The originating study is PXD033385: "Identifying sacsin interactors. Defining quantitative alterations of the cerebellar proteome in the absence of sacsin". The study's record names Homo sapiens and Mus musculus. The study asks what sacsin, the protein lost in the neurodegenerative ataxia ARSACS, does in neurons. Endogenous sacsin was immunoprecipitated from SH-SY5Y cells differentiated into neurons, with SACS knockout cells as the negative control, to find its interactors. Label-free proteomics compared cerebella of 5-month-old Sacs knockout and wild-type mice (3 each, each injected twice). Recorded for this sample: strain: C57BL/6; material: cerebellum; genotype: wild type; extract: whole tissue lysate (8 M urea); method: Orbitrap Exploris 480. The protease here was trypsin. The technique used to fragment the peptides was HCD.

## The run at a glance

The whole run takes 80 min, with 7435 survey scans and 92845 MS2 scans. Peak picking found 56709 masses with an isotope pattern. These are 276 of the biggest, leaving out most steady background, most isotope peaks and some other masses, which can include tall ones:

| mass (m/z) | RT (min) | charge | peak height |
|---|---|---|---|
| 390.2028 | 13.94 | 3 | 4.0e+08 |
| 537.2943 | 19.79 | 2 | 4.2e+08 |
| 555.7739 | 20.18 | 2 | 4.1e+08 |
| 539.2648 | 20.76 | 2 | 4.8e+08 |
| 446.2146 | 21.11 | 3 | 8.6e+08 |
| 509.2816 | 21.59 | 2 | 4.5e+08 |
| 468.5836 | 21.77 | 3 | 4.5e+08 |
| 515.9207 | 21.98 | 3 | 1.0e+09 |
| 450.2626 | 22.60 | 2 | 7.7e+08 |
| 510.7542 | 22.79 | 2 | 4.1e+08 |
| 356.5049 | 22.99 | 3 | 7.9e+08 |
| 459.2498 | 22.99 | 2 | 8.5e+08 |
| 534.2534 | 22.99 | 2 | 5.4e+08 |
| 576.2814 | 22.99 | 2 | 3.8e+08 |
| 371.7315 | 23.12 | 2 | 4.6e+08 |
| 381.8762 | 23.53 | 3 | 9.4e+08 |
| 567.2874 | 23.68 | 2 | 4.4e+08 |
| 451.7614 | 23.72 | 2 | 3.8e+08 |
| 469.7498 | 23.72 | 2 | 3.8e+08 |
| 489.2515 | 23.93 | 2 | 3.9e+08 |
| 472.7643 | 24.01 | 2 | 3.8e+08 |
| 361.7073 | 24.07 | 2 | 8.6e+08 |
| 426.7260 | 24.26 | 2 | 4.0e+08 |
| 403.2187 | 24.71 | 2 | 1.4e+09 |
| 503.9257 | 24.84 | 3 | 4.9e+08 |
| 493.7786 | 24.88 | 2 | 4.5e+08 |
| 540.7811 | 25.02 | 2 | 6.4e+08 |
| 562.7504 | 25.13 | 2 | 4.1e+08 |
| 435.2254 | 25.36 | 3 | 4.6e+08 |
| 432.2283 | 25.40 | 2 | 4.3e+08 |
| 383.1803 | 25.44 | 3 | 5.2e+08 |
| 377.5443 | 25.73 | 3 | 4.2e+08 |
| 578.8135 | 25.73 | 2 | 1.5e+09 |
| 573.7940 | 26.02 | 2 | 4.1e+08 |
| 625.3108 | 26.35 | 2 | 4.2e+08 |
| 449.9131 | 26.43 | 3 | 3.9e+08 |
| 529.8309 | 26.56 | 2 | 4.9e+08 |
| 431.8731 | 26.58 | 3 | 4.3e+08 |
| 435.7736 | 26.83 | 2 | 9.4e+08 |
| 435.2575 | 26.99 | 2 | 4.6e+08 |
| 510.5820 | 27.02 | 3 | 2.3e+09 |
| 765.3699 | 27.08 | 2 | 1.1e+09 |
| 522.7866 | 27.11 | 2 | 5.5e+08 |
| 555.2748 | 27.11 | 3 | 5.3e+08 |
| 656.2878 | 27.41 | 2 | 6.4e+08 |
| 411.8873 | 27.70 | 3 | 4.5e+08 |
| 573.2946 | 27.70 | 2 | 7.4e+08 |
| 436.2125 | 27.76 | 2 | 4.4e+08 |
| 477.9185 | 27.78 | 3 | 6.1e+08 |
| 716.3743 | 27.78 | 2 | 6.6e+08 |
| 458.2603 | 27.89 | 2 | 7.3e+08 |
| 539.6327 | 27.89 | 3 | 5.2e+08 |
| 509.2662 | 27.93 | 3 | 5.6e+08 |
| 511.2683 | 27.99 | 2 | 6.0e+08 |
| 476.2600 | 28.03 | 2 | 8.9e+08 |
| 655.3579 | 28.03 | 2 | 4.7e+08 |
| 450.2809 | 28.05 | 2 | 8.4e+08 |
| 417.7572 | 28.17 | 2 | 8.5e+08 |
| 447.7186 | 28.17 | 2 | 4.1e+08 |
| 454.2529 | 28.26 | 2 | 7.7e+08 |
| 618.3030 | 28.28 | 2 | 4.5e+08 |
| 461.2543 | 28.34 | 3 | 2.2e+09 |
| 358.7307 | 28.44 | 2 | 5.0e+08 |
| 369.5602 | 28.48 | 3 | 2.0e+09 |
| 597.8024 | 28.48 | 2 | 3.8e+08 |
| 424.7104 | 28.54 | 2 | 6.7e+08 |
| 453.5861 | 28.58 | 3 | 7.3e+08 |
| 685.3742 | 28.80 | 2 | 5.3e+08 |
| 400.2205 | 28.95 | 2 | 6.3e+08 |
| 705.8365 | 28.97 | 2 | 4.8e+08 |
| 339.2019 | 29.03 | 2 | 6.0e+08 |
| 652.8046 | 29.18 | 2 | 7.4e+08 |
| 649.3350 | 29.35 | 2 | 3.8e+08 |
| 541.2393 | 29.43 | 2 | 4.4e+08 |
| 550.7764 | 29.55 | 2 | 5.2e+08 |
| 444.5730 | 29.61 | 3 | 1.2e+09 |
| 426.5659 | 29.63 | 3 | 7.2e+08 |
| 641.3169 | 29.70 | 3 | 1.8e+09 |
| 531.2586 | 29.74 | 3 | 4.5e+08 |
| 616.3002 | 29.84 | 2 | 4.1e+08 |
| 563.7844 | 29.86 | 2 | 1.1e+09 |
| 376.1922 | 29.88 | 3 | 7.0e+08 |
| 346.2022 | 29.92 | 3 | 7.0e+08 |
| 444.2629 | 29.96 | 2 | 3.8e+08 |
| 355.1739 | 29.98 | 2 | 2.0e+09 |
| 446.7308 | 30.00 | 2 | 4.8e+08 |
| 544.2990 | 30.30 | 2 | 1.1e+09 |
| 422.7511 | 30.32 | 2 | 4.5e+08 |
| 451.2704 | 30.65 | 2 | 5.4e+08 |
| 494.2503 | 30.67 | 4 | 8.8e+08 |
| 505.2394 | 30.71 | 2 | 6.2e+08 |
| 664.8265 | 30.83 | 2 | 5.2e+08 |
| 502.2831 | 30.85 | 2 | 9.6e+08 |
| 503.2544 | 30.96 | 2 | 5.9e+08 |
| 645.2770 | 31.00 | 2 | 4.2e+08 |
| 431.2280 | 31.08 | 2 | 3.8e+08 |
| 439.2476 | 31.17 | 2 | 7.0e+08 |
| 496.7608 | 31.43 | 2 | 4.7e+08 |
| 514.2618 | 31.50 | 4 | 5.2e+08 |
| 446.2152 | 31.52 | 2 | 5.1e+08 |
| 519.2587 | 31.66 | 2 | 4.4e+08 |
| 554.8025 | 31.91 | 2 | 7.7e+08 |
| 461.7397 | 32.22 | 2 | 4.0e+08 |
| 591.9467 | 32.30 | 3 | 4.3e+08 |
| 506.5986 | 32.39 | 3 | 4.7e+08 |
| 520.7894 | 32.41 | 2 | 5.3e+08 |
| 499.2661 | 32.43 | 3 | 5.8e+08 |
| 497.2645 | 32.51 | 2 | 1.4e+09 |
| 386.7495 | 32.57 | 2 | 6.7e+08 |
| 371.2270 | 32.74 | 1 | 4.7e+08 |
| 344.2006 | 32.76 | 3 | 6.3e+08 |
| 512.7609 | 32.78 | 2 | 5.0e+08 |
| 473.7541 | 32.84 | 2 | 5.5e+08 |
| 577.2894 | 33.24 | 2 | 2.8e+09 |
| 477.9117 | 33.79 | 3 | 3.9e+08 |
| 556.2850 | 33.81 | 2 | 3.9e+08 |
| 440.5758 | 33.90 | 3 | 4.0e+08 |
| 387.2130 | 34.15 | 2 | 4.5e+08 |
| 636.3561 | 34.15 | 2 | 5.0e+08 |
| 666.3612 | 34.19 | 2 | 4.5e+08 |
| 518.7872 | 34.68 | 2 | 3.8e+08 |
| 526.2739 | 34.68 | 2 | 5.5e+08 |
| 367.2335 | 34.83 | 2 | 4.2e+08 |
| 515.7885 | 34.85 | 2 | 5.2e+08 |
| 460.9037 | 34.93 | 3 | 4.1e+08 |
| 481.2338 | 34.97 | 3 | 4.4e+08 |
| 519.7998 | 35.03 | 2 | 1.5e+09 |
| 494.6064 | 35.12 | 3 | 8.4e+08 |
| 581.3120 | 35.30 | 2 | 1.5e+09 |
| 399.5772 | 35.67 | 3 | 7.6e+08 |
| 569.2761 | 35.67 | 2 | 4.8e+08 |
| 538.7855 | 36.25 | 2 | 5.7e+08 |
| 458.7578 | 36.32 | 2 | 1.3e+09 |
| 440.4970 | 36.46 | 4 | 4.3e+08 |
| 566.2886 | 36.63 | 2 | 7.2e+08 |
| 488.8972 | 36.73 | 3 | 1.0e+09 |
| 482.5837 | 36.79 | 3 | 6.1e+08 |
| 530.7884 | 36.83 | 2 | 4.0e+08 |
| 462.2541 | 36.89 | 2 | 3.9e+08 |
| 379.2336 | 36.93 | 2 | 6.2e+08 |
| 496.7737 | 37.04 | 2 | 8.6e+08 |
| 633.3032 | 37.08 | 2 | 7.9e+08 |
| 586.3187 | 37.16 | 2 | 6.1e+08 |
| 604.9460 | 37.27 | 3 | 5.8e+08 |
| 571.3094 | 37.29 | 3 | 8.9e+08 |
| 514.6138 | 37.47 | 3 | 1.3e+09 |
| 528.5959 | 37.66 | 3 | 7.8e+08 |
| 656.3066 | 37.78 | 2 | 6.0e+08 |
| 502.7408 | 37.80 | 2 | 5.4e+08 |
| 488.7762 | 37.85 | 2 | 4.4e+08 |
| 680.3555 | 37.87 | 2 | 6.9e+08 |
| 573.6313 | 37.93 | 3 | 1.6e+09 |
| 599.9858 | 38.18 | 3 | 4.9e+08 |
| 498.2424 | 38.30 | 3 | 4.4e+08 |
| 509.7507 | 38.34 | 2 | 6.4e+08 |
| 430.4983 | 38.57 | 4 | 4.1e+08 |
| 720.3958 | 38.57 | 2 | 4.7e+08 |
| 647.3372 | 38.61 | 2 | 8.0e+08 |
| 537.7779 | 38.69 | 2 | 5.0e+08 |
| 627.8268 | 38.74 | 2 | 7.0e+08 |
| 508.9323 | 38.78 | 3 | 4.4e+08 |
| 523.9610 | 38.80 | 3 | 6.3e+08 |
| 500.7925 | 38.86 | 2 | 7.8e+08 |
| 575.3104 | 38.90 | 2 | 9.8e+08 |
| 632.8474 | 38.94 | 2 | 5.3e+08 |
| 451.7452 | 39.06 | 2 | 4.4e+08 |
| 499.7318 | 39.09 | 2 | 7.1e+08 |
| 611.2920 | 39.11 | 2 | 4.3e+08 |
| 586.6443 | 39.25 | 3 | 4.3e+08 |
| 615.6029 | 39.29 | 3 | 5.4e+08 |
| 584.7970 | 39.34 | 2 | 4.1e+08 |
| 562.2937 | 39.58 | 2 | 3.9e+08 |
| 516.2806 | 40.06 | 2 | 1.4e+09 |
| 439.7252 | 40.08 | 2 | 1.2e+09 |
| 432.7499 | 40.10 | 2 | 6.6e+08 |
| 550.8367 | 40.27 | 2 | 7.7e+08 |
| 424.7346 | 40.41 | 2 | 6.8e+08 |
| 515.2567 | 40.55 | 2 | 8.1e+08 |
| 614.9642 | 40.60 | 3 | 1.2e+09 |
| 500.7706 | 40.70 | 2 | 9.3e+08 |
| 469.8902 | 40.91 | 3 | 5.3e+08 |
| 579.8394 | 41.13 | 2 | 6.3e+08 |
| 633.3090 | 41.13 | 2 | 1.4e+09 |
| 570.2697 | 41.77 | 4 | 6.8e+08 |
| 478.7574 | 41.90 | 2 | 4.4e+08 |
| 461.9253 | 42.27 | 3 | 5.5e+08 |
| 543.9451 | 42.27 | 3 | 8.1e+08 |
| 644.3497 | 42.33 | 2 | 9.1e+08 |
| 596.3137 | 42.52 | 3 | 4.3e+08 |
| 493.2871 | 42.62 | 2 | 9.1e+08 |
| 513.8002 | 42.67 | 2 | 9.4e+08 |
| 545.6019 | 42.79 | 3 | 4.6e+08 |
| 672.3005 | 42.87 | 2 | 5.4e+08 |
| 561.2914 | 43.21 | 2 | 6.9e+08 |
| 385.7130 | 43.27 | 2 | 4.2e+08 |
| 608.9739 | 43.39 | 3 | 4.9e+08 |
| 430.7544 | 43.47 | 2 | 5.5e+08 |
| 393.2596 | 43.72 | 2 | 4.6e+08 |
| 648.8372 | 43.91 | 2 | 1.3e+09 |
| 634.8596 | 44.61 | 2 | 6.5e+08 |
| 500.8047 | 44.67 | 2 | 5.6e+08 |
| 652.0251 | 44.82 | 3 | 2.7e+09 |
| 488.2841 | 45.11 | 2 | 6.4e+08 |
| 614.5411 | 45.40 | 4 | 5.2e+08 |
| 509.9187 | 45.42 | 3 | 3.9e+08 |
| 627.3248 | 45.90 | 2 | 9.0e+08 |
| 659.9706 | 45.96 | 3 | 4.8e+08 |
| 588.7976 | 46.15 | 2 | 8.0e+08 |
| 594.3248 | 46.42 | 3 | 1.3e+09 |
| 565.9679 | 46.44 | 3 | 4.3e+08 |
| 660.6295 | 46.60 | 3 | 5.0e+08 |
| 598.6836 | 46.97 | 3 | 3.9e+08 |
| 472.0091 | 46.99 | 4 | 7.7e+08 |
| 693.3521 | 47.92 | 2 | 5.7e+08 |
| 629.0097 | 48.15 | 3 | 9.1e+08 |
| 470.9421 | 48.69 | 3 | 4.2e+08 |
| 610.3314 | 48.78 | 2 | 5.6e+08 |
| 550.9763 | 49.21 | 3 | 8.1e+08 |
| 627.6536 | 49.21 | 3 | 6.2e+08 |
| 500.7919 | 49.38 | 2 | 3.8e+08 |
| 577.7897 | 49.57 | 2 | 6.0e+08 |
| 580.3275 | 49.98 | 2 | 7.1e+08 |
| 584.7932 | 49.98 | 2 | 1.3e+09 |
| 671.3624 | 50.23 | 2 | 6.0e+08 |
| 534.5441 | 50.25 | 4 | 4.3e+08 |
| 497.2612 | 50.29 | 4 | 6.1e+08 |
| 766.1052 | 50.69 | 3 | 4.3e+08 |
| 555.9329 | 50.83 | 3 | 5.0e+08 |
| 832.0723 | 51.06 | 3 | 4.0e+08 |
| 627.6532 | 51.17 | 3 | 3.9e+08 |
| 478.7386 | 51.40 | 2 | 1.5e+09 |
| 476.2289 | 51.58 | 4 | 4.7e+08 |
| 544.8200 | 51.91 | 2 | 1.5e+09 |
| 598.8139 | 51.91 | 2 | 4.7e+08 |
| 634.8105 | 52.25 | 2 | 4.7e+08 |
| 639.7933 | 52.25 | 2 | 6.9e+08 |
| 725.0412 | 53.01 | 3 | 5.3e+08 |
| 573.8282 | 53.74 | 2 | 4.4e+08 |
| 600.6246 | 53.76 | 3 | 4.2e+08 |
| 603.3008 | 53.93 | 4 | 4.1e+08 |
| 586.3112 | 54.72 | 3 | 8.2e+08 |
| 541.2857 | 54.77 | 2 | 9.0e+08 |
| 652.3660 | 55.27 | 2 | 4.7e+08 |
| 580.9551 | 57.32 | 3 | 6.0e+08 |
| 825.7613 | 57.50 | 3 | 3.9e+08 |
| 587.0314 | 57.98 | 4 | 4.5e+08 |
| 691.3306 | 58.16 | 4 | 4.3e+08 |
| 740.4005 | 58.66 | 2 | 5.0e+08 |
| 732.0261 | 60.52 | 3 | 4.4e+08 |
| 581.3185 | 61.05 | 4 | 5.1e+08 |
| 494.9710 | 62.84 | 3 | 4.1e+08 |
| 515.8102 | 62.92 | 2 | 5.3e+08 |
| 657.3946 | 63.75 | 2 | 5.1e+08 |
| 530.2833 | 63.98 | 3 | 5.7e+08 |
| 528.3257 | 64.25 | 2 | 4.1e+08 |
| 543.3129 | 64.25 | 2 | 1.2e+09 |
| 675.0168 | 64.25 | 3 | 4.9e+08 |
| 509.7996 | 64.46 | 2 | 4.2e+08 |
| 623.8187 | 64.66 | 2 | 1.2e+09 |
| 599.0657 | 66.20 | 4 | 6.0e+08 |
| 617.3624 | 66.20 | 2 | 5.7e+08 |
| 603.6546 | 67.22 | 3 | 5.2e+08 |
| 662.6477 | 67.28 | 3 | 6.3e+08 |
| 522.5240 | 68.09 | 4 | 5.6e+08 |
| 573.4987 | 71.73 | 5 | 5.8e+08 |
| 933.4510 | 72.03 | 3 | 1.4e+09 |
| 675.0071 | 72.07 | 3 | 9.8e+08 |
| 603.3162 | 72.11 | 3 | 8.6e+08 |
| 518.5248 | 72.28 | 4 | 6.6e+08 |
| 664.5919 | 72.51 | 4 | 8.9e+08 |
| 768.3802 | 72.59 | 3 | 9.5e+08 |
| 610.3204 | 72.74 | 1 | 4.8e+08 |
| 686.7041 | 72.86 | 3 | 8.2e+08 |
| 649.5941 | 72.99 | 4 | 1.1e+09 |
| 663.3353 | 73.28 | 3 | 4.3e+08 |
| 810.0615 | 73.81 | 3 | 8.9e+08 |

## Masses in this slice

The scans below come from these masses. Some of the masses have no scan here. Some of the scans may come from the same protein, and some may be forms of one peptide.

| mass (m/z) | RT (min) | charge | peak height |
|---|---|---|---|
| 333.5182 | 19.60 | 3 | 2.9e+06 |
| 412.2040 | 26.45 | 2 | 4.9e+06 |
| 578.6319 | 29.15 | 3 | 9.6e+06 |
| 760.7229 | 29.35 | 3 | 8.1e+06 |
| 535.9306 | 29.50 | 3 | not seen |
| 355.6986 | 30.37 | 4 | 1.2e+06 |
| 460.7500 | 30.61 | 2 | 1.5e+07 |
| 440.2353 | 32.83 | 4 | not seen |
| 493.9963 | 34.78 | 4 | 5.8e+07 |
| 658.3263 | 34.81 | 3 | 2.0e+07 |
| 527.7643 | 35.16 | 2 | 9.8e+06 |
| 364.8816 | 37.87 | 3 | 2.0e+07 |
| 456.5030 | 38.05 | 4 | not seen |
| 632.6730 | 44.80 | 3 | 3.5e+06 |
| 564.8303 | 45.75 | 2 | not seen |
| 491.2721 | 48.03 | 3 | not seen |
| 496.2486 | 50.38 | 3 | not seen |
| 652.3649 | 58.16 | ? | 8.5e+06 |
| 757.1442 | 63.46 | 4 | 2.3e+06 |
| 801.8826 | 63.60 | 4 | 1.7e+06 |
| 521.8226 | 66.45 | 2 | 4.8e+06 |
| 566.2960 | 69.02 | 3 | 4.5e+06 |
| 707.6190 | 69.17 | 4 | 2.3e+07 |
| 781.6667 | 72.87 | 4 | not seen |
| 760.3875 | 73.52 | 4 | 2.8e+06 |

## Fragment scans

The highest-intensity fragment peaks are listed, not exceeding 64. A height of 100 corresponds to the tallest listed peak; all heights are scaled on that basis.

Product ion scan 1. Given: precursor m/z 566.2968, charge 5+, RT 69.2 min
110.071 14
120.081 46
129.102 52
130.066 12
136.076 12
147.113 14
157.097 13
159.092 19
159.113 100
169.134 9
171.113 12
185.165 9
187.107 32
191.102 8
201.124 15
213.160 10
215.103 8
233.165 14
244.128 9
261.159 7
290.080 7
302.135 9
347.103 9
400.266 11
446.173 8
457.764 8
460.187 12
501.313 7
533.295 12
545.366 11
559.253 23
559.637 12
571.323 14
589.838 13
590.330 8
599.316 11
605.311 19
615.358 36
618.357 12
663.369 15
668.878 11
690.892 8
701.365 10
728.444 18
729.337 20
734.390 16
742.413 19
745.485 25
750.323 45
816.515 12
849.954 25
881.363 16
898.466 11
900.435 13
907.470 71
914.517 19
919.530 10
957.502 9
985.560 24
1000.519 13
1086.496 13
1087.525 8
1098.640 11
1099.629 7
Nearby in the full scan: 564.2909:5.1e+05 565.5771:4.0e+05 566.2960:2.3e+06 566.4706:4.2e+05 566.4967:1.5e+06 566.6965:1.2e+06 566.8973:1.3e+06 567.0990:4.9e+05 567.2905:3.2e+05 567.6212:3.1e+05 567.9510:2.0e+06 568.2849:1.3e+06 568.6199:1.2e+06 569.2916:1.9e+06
Candidate: LGC(cam)EVLGVSVDSQFTHLAWINTPRK
Match confidence: secure, 99%
Fragment assignments:
147.113  y1
400.266  y3
501.313  y4
615.358  y5
728.444  y6
914.517  y7
457.764  y7++
985.560  y8
1098.640  y9
618.357  y10++
668.878  y11++
742.413  y12++
849.954  y14++
907.470  y15++
605.311  y15+++
1000.519  y17++
171.113  b2
460.187  b4
559.253  b5
129.102  y1-H2O
898.466  y15-H2O++
157.097  internal GV
159.113  internal VS-CO
185.165  internal VL-CO
187.107  internal VS
213.160  internal VL
215.103  internal VD
244.128  internal GVS
290.080  internal C(cam)E
302.135  internal SVD
347.103  internal GC(cam)E
446.173  internal GC(cam)EV
110.071  immonium H
120.081  immonium F
159.092  immonium W
Further peaks fit a co-eluting peptide: RMFEGEMASLTAILK, 3+, precursor 566.30. Ions: y5 545.366, y7 745.485, b6 750.323, y8 816.515, b7 881.363

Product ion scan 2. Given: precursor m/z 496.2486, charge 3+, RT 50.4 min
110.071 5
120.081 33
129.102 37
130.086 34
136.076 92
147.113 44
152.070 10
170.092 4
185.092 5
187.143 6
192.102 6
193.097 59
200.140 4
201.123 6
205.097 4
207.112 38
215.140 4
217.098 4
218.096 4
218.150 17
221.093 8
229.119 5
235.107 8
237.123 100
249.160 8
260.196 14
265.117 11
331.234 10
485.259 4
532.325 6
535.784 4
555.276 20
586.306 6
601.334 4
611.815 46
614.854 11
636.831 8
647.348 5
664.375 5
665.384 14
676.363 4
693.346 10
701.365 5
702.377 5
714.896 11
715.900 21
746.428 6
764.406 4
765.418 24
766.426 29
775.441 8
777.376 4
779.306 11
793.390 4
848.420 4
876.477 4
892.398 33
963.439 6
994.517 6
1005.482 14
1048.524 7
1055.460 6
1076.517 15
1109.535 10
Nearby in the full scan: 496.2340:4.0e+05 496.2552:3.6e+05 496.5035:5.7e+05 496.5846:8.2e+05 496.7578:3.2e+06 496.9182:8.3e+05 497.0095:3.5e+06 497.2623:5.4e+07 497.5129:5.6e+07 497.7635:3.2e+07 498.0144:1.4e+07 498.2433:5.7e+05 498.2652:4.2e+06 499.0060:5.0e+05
Candidate: TYLDMNRFDLAK
Match confidence: secure, 99%
Fragment assignments:
147.113  y1
218.150  y2
331.234  y3
994.517  y8
1109.535  y9
555.276  y9++
611.815  y10++
693.346  y11++
265.117  b2
129.102  y1-H2O
130.086  y1-NH3
200.140  y2-H2O
201.123  y2-NH3
237.123  a2
229.119  internal LD
120.081  immonium F
136.076  immonium Y

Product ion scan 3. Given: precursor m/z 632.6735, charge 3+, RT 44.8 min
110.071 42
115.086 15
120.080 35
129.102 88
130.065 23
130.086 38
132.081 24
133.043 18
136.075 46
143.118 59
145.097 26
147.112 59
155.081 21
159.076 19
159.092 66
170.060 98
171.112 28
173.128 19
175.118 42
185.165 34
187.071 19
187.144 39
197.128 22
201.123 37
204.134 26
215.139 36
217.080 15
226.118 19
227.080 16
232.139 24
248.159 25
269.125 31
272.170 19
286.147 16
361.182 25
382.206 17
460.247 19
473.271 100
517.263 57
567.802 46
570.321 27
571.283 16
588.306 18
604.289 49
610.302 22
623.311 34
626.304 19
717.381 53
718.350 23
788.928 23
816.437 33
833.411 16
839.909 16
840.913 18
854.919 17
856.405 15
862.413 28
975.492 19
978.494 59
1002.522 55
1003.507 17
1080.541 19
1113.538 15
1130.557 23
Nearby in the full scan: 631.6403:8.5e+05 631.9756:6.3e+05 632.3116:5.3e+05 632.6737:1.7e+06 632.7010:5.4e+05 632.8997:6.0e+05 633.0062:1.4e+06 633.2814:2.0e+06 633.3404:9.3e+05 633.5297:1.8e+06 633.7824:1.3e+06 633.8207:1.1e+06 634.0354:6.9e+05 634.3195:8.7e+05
Candidate: LTAAGVGPVQGEVLSPASDK
Match confidence: probable, 90%
Fragment assignments:
147.112  y1
517.263  y5
604.289  y6
717.381  y7
816.437  y8
1002.522  y10
1130.557  y11
215.139  b2
570.321  b7
1080.541  b12
129.102  y1-H2O
130.086  y1-NH3
1113.538  y11-NH3
197.128  b2-H2O
187.144  a2
382.206  internal GPVQ

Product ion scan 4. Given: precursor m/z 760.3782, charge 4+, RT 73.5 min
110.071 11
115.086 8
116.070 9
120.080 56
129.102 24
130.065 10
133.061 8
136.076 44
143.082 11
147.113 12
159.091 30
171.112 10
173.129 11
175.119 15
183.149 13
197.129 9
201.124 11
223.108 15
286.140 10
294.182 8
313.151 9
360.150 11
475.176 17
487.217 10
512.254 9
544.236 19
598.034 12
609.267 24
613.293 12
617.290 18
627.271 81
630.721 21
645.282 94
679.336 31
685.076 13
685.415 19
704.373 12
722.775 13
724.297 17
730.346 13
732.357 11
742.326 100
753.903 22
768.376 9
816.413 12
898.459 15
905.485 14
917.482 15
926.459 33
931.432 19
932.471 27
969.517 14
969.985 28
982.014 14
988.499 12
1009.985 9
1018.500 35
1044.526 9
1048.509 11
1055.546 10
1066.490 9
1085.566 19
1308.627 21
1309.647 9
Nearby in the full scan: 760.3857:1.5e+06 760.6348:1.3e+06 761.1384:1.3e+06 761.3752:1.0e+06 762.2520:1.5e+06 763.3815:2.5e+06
Candidate: SYAFRGPFPPVWN(deam)PITYLDNNNLWR
Match confidence: probable, 85%
Alternatives: SYAFRGPFPPVWNPITYLDNNNLWR selected as M+1, outside chance, 5%
A deamidated peptide is hard to tell from a heavier isotope of the unmodified one.
Fragment assignments (first sequence):
175.119  y1
816.413  y6
931.432  y7
1044.526  y8
1308.627  y10
926.459  b8
512.254  b9++
1048.509  y17-NH3++
223.108  a2
898.459  a8
294.182  internal PPV
120.080  immonium F
136.076  immonium Y
159.091  immonium W

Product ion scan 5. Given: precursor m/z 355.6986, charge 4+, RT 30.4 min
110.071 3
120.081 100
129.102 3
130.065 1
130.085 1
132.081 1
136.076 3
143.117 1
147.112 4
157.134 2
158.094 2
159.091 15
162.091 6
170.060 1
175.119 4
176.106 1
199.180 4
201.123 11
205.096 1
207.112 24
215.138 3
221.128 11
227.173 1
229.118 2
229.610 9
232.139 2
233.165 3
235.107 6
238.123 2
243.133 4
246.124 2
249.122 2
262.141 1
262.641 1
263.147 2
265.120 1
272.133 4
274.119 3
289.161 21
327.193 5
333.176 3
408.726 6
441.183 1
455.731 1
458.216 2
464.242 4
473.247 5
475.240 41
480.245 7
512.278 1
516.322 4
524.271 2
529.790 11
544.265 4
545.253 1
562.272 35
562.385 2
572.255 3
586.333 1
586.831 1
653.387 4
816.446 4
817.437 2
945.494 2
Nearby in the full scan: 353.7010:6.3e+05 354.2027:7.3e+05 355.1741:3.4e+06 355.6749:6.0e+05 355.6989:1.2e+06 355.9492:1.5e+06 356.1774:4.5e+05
Candidate: TFLLEYHNRVK
Match confidence: secure, 99%
Fragment assignments:
147.112  y1
516.322  y4
653.387  y5
327.193  y5++
816.446  y6
408.726  y6++
945.494  y7
473.247  y7++
529.790  y8++
586.333  y9++
249.122  b2
129.102  y1-H2O
130.085  y1-NH3
464.242  y7-H2O++
221.128  a2
199.180  internal LL-CO
215.138  internal LE-CO
227.173  internal LL
243.133  internal LE
110.071  immonium H
120.081  immonium F
136.076  immonium Y
586.831  y9++ 13C

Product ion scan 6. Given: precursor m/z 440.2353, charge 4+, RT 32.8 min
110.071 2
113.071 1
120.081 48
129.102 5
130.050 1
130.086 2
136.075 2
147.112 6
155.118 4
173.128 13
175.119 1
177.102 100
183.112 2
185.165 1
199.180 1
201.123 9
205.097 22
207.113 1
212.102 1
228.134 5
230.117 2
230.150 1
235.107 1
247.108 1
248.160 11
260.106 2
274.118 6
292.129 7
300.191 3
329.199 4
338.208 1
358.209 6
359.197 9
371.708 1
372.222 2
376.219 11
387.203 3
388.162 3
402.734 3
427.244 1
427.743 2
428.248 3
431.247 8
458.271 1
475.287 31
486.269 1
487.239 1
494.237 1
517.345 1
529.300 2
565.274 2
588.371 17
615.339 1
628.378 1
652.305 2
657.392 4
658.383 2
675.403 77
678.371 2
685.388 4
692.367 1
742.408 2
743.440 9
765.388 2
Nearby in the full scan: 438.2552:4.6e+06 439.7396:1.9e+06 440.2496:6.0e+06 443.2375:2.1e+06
Candidate: MQQVEASLQPETLRK
Match confidence: probable, 90%
Fragment assignments:
147.112  y1
517.345  y4
743.440  y6
372.222  y6++
260.106  b2
388.162  b3
129.102  y1-H2O
130.086  y1-NH3
628.378  y5-H2O
427.244  y7-H2O++
427.743  y7-NH3++
428.248  y7-NH3++ 13C
Further peaks fit a co-eluting peptide: GFSLVQTK, 2+, precursor 440.25. Ions: b2 205.097, y2 248.160, b3 292.129, y3 376.219, y4 475.287, y5 588.371, y6 675.403

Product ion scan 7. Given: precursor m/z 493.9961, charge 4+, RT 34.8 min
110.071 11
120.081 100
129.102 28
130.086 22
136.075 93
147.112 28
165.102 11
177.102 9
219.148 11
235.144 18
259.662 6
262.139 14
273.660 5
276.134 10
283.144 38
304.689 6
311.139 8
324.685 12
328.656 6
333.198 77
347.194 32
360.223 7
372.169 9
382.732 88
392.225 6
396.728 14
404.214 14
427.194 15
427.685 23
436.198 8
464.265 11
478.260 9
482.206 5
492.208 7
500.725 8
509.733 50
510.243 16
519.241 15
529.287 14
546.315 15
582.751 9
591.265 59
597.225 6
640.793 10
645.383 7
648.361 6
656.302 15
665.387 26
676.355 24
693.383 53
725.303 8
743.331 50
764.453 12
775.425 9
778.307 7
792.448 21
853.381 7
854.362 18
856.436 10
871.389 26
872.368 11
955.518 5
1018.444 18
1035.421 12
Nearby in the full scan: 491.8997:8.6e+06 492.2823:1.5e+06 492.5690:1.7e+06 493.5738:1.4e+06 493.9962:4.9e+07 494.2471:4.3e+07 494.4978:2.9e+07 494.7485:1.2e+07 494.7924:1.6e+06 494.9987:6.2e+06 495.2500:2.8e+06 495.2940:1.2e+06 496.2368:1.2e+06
Candidate: KRGFGFVYFQSHDAADK
Match confidence: secure, 99%
Fragment assignments:
147.112  y1
262.139  y2
404.214  y4
519.241  y5
656.302  y6
328.656  y6++
743.331  y7
372.169  y7++
871.389  y8
436.198  y8++
509.733  y9++
591.265  y10++
640.793  y11++
546.315  b5
273.660  b5++
693.383  b6
347.194  b6++
792.448  b7
396.728  b7++
955.518  b8
478.260  b8++
129.102  y1-H2O
130.086  y1-NH3
853.381  y8-H2O
854.362  y8-NH3
427.194  y8-H2O++
427.685  y8-NH3++
500.725  y9-H2O++
582.751  y10-NH3++
529.287  b5-NH3
676.355  b6-NH3
775.425  b7-NH3
665.387  a6
764.453  a7
276.134  internal FQ
283.144  internal YF-CO
311.139  internal YF
110.071  immonium H
120.081  immonium F
136.075  immonium Y

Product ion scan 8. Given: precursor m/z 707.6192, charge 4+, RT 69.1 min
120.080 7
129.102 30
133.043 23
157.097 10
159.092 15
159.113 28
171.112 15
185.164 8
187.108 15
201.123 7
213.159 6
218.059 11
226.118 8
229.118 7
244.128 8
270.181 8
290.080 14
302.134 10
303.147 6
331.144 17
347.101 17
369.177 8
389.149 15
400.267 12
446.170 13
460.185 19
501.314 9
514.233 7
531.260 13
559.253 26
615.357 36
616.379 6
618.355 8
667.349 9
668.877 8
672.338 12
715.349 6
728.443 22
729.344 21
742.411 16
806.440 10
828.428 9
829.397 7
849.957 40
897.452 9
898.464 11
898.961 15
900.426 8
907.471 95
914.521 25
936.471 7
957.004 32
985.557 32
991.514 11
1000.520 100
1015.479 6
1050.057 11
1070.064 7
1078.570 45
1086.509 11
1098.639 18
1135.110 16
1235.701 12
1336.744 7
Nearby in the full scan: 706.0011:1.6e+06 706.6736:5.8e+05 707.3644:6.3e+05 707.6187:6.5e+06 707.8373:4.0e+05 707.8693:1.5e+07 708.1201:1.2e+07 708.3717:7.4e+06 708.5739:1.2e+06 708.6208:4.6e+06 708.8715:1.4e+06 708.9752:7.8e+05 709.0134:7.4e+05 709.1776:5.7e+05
Same neutral mass as scan 1, at another charge and at about the same time. Shared peaks include scan 1's y8, y9, y10++, y11++, y12++, y14++, y15++ and y17++.
Candidate: LGC(cam)EVLGVSVDSQFTHLAWINTPRK
Match confidence: secure, 99%
Fragment assignments:
400.267  y3
501.314  y4
615.357  y5
728.443  y6
914.521  y7
985.557  y8
1098.639  y9
1235.701  y10
618.355  y10++
1336.744  y11
668.877  y11++
742.411  y12++
806.440  y13++
849.957  y14++
907.471  y15++
957.004  y16++
1000.520  y17++
667.349  y17+++
1050.057  y18++
1078.570  y19++
1135.110  y20++
171.112  b2
331.144  b3
460.185  b4
559.253  b5
672.338  b6
828.428  b8
129.102  y1-H2O
898.464  y15-H2O++
898.961  y15-NH3++
991.514  y17-H2O++
897.452  b9-H2O
303.147  a3
531.260  a5
157.097  internal GV
159.113  internal VS-CO
185.164  internal VL-CO
187.108  internal VS
201.123  internal EV-CO
213.159  internal VL
218.059  internal GC(cam)
226.118  internal GVS-H2O
229.118  internal EV
244.128  internal GVS
270.181  internal VLG
290.080  internal C(cam)E
302.134  internal SVD
347.101  internal GC(cam)E
389.149  internal C(cam)EV
446.170  internal GC(cam)EV
120.080  immonium F
133.043  immonium C(cam)
159.092  immonium W

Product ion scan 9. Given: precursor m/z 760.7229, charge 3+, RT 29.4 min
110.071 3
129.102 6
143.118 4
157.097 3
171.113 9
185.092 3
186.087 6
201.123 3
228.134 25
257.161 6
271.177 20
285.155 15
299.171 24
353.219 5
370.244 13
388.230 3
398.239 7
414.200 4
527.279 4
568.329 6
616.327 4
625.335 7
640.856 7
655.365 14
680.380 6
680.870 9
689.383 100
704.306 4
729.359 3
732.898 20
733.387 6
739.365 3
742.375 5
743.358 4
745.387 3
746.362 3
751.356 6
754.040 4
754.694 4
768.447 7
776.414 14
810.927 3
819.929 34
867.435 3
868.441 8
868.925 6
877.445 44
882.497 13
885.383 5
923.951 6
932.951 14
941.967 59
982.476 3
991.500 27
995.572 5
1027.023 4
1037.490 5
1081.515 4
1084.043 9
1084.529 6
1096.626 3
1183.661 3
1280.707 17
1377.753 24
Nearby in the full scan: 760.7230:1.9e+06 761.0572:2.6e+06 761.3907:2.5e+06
Candidate: LGGAVEDSSSPPSTLNLSGAHRK
Match confidence: secure, 99%
Fragment assignments:
568.329  y5
655.365  y6
768.447  y7
882.497  y8
995.572  y9
1096.626  y10
1183.661  y11
1280.707  y12
640.856  y12++
1377.753  y13
689.383  y13++
732.898  y14++
776.414  y15++
819.929  y16++
877.445  y17++
941.967  y18++
991.500  y19++
1027.023  y20++
1084.043  y22++
171.113  b2
228.134  b3
299.171  b4
398.239  b5
527.279  b6
129.102  y1-H2O
680.380  y13-H2O++
680.870  y13-NH3++
810.927  y16-H2O++
868.441  y17-H2O++
868.925  y17-NH3++
932.951  y18-H2O++
143.118  a2
271.177  a4
370.244  a5
157.097  internal SP-CO
185.092  internal SP
186.087  internal GGA
201.123  internal LS
285.155  internal GGAV
110.071  immonium H

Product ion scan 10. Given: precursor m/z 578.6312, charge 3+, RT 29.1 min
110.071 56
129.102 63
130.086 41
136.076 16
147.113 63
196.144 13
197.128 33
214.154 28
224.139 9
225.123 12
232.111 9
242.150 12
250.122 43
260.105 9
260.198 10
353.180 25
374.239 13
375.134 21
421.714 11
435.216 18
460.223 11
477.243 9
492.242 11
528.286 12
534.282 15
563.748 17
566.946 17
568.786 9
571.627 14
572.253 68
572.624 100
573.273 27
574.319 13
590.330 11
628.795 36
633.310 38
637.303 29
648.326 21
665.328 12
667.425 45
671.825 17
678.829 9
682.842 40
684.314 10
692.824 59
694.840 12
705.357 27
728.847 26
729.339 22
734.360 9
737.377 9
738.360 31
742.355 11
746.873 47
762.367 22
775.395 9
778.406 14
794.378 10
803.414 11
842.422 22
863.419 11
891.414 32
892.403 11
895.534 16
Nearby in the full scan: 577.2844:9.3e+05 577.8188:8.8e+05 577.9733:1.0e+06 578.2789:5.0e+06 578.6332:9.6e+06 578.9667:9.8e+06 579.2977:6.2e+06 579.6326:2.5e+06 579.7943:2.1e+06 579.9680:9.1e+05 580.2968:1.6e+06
Candidate: QLQVERDQYAENLK
Match confidence: secure, 99%
Fragment assignments:
147.113  y1
260.198  y2
374.239  y3
574.319  y5
737.377  y6
568.786  y9++
633.310  y10++
682.842  y11++
746.873  y12++
803.414  y13++
242.150  b2
129.102  y1-H2O
130.086  y1-NH3
738.360  y12-NH3++
224.139  b2-H2O
225.123  b2-NH3
353.180  b3-NH3
671.825  b11-H2O++
728.847  b12-H2O++
729.339  b12-NH3++
214.154  a2
572.624  precursor-H2O+++
136.076  immonium Y

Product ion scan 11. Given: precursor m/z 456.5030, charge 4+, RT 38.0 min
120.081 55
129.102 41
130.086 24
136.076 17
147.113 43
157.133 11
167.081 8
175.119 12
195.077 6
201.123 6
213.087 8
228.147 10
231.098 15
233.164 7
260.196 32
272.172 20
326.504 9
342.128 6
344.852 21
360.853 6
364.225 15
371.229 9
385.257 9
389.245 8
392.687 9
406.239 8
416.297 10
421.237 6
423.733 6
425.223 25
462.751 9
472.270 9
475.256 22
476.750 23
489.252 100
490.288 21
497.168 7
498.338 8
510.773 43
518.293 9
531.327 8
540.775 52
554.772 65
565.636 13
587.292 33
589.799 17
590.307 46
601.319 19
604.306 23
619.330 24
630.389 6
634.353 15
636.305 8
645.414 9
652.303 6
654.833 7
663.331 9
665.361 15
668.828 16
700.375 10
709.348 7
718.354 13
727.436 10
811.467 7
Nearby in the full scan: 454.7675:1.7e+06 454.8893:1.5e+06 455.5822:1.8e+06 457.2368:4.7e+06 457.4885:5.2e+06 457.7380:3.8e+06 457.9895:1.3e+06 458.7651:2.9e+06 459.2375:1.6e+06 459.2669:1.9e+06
Candidate: RESTRPPQPEFLLPR
Match confidence: probable, 90%
Fragment assignments:
175.119  y1
272.172  y2
385.257  y3
498.338  y4
645.414  y5
476.750  b8++
589.799  b10++
663.331  b11++
120.081  immonium F
Further peaks fit a co-eluting peptide: RAPFDLFENKK, 3+, precursor 455.58. Ions: y1 147.113, b2 228.147, b4 472.270, y4 518.293, b5 587.292, y5 665.361, b6 700.375

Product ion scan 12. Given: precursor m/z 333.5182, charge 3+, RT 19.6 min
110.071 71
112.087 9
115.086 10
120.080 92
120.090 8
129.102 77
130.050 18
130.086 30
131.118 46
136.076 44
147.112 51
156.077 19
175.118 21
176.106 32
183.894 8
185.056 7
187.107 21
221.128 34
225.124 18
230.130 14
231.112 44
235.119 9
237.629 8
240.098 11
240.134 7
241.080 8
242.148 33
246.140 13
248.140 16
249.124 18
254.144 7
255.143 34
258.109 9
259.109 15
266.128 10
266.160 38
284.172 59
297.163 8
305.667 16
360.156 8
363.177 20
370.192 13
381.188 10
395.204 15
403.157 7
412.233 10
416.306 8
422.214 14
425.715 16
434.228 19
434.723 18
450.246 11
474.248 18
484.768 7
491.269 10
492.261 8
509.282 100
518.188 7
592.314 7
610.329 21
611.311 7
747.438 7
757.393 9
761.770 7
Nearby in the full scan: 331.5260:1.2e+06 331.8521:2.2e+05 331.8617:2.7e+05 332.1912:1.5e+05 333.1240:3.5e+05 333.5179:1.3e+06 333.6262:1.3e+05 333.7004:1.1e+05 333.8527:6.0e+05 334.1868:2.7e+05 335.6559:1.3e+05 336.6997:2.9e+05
Candidate: LQFTPQHK
Match confidence: secure, 99%
Fragment assignments:
147.112  y1
284.172  y2
412.233  y3
509.282  y4
255.143  y4++
610.329  y5
305.667  y5++
757.393  y6
242.148  b2
129.102  y1-H2O
130.086  y1-NH3
266.160  y2-H2O
395.204  y3-NH3
491.269  y4-H2O
492.261  y4-NH3
592.314  y5-H2O
370.192  y6-H2O++
434.228  y7-H2O++
434.723  y7-NH3++
225.124  b2-NH3
221.128  internal FT-CO
231.112  internal FT-H2O
249.124  internal FT
363.177  internal PQH
110.071  immonium H
120.080  immonium F

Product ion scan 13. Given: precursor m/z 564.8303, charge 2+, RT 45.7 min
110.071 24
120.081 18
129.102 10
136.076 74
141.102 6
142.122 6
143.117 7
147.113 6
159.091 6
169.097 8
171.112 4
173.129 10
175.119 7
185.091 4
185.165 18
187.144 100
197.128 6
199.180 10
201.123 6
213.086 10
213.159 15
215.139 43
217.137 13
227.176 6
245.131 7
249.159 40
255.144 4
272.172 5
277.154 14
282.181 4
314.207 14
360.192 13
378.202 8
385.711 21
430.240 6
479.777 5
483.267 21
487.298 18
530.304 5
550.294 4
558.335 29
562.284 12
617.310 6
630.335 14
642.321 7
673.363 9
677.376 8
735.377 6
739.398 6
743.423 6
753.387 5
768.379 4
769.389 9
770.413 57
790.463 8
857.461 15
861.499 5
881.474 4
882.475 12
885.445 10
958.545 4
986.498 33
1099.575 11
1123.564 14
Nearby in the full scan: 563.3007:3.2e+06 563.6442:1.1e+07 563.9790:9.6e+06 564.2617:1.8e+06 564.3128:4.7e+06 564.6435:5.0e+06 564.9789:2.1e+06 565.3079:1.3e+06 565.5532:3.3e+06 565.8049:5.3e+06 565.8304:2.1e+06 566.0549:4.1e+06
Candidate: VAPALFIGNAR
Match confidence: probable, 90%
Fragment assignments:
175.119  y1
360.192  y3
530.304  y5
677.376  y6
790.463  y7
861.499  y8
958.545  y9
479.777  y9++
171.112  b2
143.117  a2
120.081  immonium F
Further peaks fit a co-eluting peptide: LYTLVLTDPDAPSRK, 3+, precursor 563.64. Ions: y1 147.113, b2 277.154, b3 378.202, y4 487.298, y5 558.335, y6 673.363, y7 770.413, y8 885.445, y10 1099.575

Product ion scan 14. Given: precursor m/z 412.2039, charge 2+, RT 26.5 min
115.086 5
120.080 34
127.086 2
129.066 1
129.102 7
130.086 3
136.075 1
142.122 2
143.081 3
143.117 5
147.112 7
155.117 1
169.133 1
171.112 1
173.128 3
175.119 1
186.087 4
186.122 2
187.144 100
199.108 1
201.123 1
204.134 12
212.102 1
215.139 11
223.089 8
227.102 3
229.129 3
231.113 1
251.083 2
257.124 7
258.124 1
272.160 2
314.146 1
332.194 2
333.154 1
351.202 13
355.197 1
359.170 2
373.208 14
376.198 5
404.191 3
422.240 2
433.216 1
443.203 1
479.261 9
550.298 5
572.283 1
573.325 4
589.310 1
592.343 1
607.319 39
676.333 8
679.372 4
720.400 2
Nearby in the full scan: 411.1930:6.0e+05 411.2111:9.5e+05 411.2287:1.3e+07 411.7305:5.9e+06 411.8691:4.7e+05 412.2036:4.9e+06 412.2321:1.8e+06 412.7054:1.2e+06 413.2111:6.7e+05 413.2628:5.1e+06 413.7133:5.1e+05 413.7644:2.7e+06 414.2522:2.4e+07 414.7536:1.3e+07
Candidate: FCSLPEK
Match confidence: outside chance, 35%
Alternatives: another sequence or form, favoured, 65%
Fragment assignments:
147.112  y1
373.208  y3
573.325  y5
676.333  y6
251.083  b2
129.102  y1-H2O
130.086  y1-NH3
355.197  y3-H2O
223.089  a2
120.080  immonium F

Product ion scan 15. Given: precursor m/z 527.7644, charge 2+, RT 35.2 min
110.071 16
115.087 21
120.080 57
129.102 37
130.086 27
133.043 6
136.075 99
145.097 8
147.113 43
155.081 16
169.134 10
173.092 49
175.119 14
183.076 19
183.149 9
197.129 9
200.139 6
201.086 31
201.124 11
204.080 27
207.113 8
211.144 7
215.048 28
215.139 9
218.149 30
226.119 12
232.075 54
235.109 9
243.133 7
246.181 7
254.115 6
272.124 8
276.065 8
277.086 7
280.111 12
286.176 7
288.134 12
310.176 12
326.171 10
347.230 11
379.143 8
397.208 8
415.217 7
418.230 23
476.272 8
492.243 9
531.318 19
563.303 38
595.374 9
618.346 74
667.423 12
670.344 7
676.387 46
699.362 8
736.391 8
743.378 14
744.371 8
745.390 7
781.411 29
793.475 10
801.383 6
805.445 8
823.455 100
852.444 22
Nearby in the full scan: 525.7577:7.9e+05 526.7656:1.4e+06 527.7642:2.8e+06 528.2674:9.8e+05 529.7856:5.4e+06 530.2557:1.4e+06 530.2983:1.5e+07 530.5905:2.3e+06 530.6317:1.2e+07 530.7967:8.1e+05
Candidate: AC(cam)FLSETVK
Match confidence: secure, 99%
Fragment assignments:
147.113  y1
246.181  y2
347.230  y3
476.272  y4
563.303  y5
676.387  y6
823.455  y7
492.243  y8++
232.075  b2
379.143  b3
129.102  y1-H2O
130.086  y1-NH3
805.445  y7-H2O
204.080  a2
120.080  immonium F
133.043  immonium C(cam)

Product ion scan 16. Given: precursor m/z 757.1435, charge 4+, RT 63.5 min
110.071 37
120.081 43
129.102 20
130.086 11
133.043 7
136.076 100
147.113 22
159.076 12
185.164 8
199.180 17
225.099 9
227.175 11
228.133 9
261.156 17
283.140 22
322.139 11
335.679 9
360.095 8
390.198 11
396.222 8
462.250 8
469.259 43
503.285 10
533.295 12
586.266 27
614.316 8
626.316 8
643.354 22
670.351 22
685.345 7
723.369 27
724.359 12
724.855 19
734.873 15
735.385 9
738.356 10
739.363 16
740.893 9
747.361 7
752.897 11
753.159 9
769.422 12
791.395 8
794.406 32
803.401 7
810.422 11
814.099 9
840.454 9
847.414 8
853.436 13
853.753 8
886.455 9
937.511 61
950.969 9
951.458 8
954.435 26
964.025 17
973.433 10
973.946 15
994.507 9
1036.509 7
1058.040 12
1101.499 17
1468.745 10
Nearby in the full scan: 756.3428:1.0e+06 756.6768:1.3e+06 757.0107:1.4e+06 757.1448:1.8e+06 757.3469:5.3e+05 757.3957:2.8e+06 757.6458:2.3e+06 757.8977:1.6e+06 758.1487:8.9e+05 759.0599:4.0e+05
Candidate: NLLMC(cam)YLYIVKMISEDTLLTYWNK selected as M+1
Match confidence: uncertain, 50%
Alternatives: another sequence or form, uncertain, 50%
Fragment assignments:
147.113  y1
261.156  y2
937.511  y7
469.259  y7++
614.316  y15+++
228.133  b2
129.102  y1-H2O
130.086  y1-NH3
133.043  immonium C(cam)
136.076  immonium Y

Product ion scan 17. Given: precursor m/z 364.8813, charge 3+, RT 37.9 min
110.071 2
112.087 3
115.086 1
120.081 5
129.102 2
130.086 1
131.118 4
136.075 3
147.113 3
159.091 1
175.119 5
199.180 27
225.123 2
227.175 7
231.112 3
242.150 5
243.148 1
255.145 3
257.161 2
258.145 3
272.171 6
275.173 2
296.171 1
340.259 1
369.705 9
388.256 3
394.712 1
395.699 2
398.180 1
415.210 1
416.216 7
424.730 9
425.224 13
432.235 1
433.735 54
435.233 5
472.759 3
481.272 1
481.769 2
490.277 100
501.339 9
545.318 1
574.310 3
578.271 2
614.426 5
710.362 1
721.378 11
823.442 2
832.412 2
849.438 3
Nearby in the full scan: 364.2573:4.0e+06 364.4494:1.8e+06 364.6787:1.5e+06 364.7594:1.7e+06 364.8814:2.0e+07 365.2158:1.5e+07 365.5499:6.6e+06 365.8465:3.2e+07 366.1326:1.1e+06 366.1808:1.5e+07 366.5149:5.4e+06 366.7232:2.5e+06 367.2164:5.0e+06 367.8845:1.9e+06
Candidate: LLQFRYPR
Match confidence: secure, 99%
Fragment assignments:
175.119  y1
272.171  y2
435.233  y3
296.171  y4++
369.705  y5++
433.735  y6++
490.277  y7++
227.175  b2
255.145  y2-NH3
574.310  y4-NH3
721.378  y5-NH3
849.438  y6-NH3
425.224  y6-NH3++
199.180  a2
242.150  internal LQ
432.235  internal QFR
545.318  internal LQFR
112.087  immonium R-NH3
120.081  immonium F
136.075  immonium Y

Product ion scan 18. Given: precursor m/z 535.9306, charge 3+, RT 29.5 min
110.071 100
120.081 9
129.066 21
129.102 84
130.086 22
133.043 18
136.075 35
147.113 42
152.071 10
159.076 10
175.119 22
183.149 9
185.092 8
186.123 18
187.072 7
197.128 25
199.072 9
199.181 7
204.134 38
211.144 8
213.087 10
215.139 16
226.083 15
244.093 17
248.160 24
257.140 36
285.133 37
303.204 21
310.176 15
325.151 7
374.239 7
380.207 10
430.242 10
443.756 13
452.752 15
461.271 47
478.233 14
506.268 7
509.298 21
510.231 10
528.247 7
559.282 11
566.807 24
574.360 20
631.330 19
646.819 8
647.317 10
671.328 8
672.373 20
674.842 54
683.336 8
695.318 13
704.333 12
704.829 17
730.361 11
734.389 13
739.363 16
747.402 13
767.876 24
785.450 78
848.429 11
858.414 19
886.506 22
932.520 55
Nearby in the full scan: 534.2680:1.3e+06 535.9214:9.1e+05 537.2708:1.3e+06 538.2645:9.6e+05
Candidate: AGESEDLASRLQSSR
Match confidence: secure, 99%
Fragment assignments:
175.119  y1
452.752  y8++
509.298  y9++
566.807  y10++
631.330  y11++
674.842  y12++
739.363  y13++
767.876  y14++
129.066  b2
730.361  y13-H2O++

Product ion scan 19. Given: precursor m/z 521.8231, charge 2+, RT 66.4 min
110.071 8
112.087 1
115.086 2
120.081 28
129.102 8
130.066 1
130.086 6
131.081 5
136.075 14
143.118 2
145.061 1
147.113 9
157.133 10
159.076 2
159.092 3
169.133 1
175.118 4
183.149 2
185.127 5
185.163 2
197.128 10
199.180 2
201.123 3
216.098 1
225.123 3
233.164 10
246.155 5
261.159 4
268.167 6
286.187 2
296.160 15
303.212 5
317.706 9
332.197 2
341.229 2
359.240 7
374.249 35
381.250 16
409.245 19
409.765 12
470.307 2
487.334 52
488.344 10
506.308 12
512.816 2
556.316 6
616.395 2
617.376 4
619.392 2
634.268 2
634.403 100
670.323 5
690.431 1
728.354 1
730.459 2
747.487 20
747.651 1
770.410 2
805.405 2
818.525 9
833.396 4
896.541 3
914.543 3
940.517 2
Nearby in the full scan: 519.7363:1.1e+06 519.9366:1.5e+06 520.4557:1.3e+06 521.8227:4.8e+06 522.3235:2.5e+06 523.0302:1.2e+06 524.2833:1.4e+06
Candidate: (pyro)-QLALFLARK
Match confidence: secure, 99%
Fragment assignments:
147.113  y1
303.212  y2
374.249  y3
487.334  y4
634.403  y5
317.706  y5++
747.487  y6
818.525  y7
409.765  y7++
225.123  b2
296.160  b3
409.245  b4
556.316  b5
896.541  b8
129.102  y1-H2O
130.086  y1-NH3
286.187  y2-NH3
470.307  y4-NH3
617.376  y5-NH3
730.459  y6-NH3
197.128  a2
268.167  a3
381.250  a4
512.816  precursor-H2O++
157.133  internal LA-CO
185.127  internal LA
233.164  internal LF-CO
261.159  internal LF
332.197  internal ALF
341.229  internal LAR
112.087  immonium R-NH3
120.081  immonium F

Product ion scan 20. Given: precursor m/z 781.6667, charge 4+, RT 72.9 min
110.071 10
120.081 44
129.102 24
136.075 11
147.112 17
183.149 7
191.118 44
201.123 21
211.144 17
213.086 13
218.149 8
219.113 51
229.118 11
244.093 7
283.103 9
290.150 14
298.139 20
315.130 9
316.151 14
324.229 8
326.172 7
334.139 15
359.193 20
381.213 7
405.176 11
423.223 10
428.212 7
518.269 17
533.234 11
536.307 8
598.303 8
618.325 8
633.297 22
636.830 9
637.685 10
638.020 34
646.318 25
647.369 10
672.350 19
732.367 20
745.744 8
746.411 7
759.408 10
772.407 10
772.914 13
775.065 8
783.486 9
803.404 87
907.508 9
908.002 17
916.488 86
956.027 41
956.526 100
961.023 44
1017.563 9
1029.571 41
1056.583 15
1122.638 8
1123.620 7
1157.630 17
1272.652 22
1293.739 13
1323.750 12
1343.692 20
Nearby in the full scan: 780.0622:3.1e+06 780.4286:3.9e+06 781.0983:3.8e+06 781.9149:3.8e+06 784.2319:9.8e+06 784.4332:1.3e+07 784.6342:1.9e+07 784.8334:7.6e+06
Candidate: AFFADLPDPLIPYSLHPELLEAAKIPDK selected as M+3
Match confidence: probable, 90%
Fragment assignments:
147.112  y1
359.193  y3
1323.750  y12
961.023  y17++
1017.563  y18++
1122.638  y20++
219.113  b2
129.102  y1-H2O
191.118  a2
324.229  internal PLI
326.172  internal DLP
334.139  internal FAD
423.223  internal LPDP
536.307  internal PDPLI
110.071  immonium H
120.081  immonium F
136.075  immonium Y

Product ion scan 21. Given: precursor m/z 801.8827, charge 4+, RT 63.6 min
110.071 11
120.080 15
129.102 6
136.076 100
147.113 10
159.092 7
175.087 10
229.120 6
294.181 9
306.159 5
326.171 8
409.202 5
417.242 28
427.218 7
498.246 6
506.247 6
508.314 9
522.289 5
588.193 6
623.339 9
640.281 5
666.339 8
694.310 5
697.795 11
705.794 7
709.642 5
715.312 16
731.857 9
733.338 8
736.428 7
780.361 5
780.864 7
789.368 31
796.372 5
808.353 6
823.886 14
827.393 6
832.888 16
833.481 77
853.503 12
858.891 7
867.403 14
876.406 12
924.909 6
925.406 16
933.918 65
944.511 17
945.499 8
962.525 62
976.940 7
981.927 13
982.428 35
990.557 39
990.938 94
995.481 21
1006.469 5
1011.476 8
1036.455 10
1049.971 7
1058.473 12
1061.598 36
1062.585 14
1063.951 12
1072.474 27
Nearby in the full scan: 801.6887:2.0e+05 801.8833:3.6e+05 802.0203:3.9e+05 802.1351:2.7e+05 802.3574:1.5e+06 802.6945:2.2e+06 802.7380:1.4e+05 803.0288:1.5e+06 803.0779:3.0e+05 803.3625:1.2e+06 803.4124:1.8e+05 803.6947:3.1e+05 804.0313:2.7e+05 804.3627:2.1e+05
Candidate: QTSRVPLAHPEDMDSSDNYVEPLDTIFK
Match confidence: secure, 99%
Fragment assignments:
147.113  y1
294.181  y2
508.314  y4
623.339  y5
736.428  y6
833.481  y7
417.242  y7++
962.525  y8
1061.598  y9
808.353  y21+++
990.557  b9
666.339  b12++
731.857  b13++
789.368  b14++
832.888  b15++
876.406  b16++
933.918  b17++
990.938  b18++
1072.474  b19++
715.312  b19+++
129.102  y1-H2O
944.511  y8-H2O
945.499  y8-NH3
522.289  y9-H2O++
780.361  b14-H2O++
780.864  b14-NH3++
823.886  b15-H2O++
867.403  b16-H2O++
924.909  b17-H2O++
925.406  b17-NH3++
981.927  b18-H2O++
982.428  b18-NH3++
1063.951  b19-NH3++
229.120  internal VE
306.159  internal AHP
326.171  internal VEP
427.218  internal PLDT
588.193  internal PEDMD
110.071  immonium H
120.080  immonium F
136.076  immonium Y

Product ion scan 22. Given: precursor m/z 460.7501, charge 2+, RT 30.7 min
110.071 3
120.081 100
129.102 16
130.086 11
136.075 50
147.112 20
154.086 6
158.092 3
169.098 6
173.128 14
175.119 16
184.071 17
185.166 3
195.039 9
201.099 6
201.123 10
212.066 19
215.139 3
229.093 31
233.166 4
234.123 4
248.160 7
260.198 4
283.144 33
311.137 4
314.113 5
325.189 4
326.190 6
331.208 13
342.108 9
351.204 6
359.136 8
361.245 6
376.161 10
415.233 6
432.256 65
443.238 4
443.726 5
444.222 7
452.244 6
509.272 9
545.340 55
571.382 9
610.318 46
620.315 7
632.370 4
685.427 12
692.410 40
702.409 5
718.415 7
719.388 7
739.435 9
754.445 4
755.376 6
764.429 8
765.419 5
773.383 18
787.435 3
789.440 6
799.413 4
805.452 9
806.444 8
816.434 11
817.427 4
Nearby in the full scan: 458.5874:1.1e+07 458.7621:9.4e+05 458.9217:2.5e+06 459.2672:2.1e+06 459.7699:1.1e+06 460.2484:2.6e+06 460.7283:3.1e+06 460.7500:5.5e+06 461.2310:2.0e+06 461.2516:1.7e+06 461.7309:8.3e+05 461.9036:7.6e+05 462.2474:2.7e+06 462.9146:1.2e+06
Candidate: NNFITGVR
Match confidence: secure, 99%
Fragment assignments:
175.119  y1
331.208  y3
432.256  y4
545.340  y5
692.410  y6
806.444  y7
229.093  b2
376.161  b3
158.092  y1-NH3
415.233  y4-NH3
212.066  b2-NH3
359.136  b3-NH3
201.099  a2
215.139  internal IT
120.081  immonium F
Further peaks fit a co-eluting peptide: FYTGTGFK, 2+, precursor 460.73. Ions: y1 147.112, b2 311.137, y3 351.204, y5 509.272, y6 610.318, y7 773.383

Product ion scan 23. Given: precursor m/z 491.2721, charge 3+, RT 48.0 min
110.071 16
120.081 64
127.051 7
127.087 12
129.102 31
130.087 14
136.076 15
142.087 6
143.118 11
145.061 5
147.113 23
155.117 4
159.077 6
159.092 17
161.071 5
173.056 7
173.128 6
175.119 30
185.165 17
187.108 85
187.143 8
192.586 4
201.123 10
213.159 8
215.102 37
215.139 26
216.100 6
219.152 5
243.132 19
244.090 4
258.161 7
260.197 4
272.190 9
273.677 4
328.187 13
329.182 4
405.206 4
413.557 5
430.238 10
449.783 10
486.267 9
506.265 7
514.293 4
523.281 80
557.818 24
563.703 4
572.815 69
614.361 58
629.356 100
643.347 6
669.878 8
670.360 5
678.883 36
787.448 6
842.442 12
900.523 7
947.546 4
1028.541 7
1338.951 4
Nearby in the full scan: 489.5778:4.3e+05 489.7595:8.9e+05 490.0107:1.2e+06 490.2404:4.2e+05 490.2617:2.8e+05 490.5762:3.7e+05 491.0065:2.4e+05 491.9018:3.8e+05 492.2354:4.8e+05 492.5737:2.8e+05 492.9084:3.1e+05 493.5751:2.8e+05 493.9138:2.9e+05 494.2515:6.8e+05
Candidate: DVLVWSNDRVIR
Match confidence: secure, 99%
Fragment assignments:
175.119  y1
272.190  y4++
430.238  y7++
523.281  y8++
572.815  y9++
629.356  y10++
678.883  y11++
215.102  b2
328.187  b3
842.442  y7-NH3
187.108  a2
185.165  internal VL-CO
213.159  internal VL
159.092  immonium W

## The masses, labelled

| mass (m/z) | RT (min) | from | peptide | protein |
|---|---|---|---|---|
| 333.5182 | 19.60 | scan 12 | LQFTPQHK | Fermt2 |
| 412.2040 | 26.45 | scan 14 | FCSLPEK (only a guess) | Tpp2, if the peptide is right |
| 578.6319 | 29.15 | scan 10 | QLQVERDQYAENLK | Golga2 |
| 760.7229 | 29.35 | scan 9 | LGGAVEDSSSPPSTLNLSGAHRK | Atcay |
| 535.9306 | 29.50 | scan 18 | AGESEDLASRLQSSR | Golga2 |
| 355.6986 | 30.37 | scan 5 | TFLLEYHNRVK | Snx6 |
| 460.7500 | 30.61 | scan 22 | NNFITGVR | Slc30a9 |
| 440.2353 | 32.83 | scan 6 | MQQVEASLQPETLRK | Serpina3k (or a close relative) |
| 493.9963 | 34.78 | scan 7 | KRGFGFVYFQSHDAADK | Hnrnpa0 |
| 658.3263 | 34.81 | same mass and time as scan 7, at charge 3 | KRGFGFVYFQSHDAADK | Hnrnpa0 |
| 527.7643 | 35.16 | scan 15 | AC(cam)FLSETVK | L2hgdh |
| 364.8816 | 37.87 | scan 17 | LLQFRYPR | Abhd16a |
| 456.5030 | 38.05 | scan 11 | RESTRPPQPEFLLPR | Atcay |
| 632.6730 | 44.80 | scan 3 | LTAAGVGPVQGEVLSPASDK | Epb41l1 |
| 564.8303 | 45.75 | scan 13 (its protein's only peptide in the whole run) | VAPALFIGNAR | Dusp28 (rests on one peptide) |
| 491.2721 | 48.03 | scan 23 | DVLVWSNDRVIR | Ppfia2 (or a close relative) |
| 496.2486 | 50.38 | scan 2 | TYLDMNRFDLAK | Vps18 |
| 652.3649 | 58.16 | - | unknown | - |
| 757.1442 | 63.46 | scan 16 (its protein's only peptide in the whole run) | NLLMC(cam)YLYIVKMISEDTLLTYWNK selected as M+1 (uncertain) | Dock11, if the peptide is right (rests on one peptide) |
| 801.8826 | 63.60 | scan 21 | QTSRVPLAHPEDMDSSDNYVEPLDTIFK | Arhgap5 |
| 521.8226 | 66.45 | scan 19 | (pyro)-QLALFLARK | Abhd16a |
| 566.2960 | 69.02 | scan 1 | LGC(cam)EVLGVSVDSQFTHLAWINTPRK | Prdx2 |
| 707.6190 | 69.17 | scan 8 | LGC(cam)EVLGVSVDSQFTHLAWINTPRK | Prdx2 |
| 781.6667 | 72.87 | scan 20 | AFFADLPDPLIPYSLHPELLEAAKIPDK selected as M+3 | Arhgap5 |
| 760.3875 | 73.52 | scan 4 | SYAFRGPFPPVWN(deam)PITYLDNNNLWR | Maob |

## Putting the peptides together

- Scans 9 and 11: 2 peptides of Caytaxin (Atcay, Q8BHE3). These scans cover residues 37-59 and 332-346 of its 372 residues.
- Scans 10 and 18: 2 peptides of Golgin subfamily A member 2 (Golga2, Q921M4). These scans cover residues 248-262 and 388-401 of its 999 residues.
- Scans 17 and 19: 2 peptides of Phosphatidylserine lipase ABHD16A (Abhd16a, Q9Z1Q2). These scans cover residues 453-460 and 526-534 of its 558 residues.
- Scans 20 and 21: 2 peptides of Rho GTPase-activating protein 5 (Arhgap5, P97393). These scans cover residues 1073-1100 and 1337-1364 of its 1503 residues.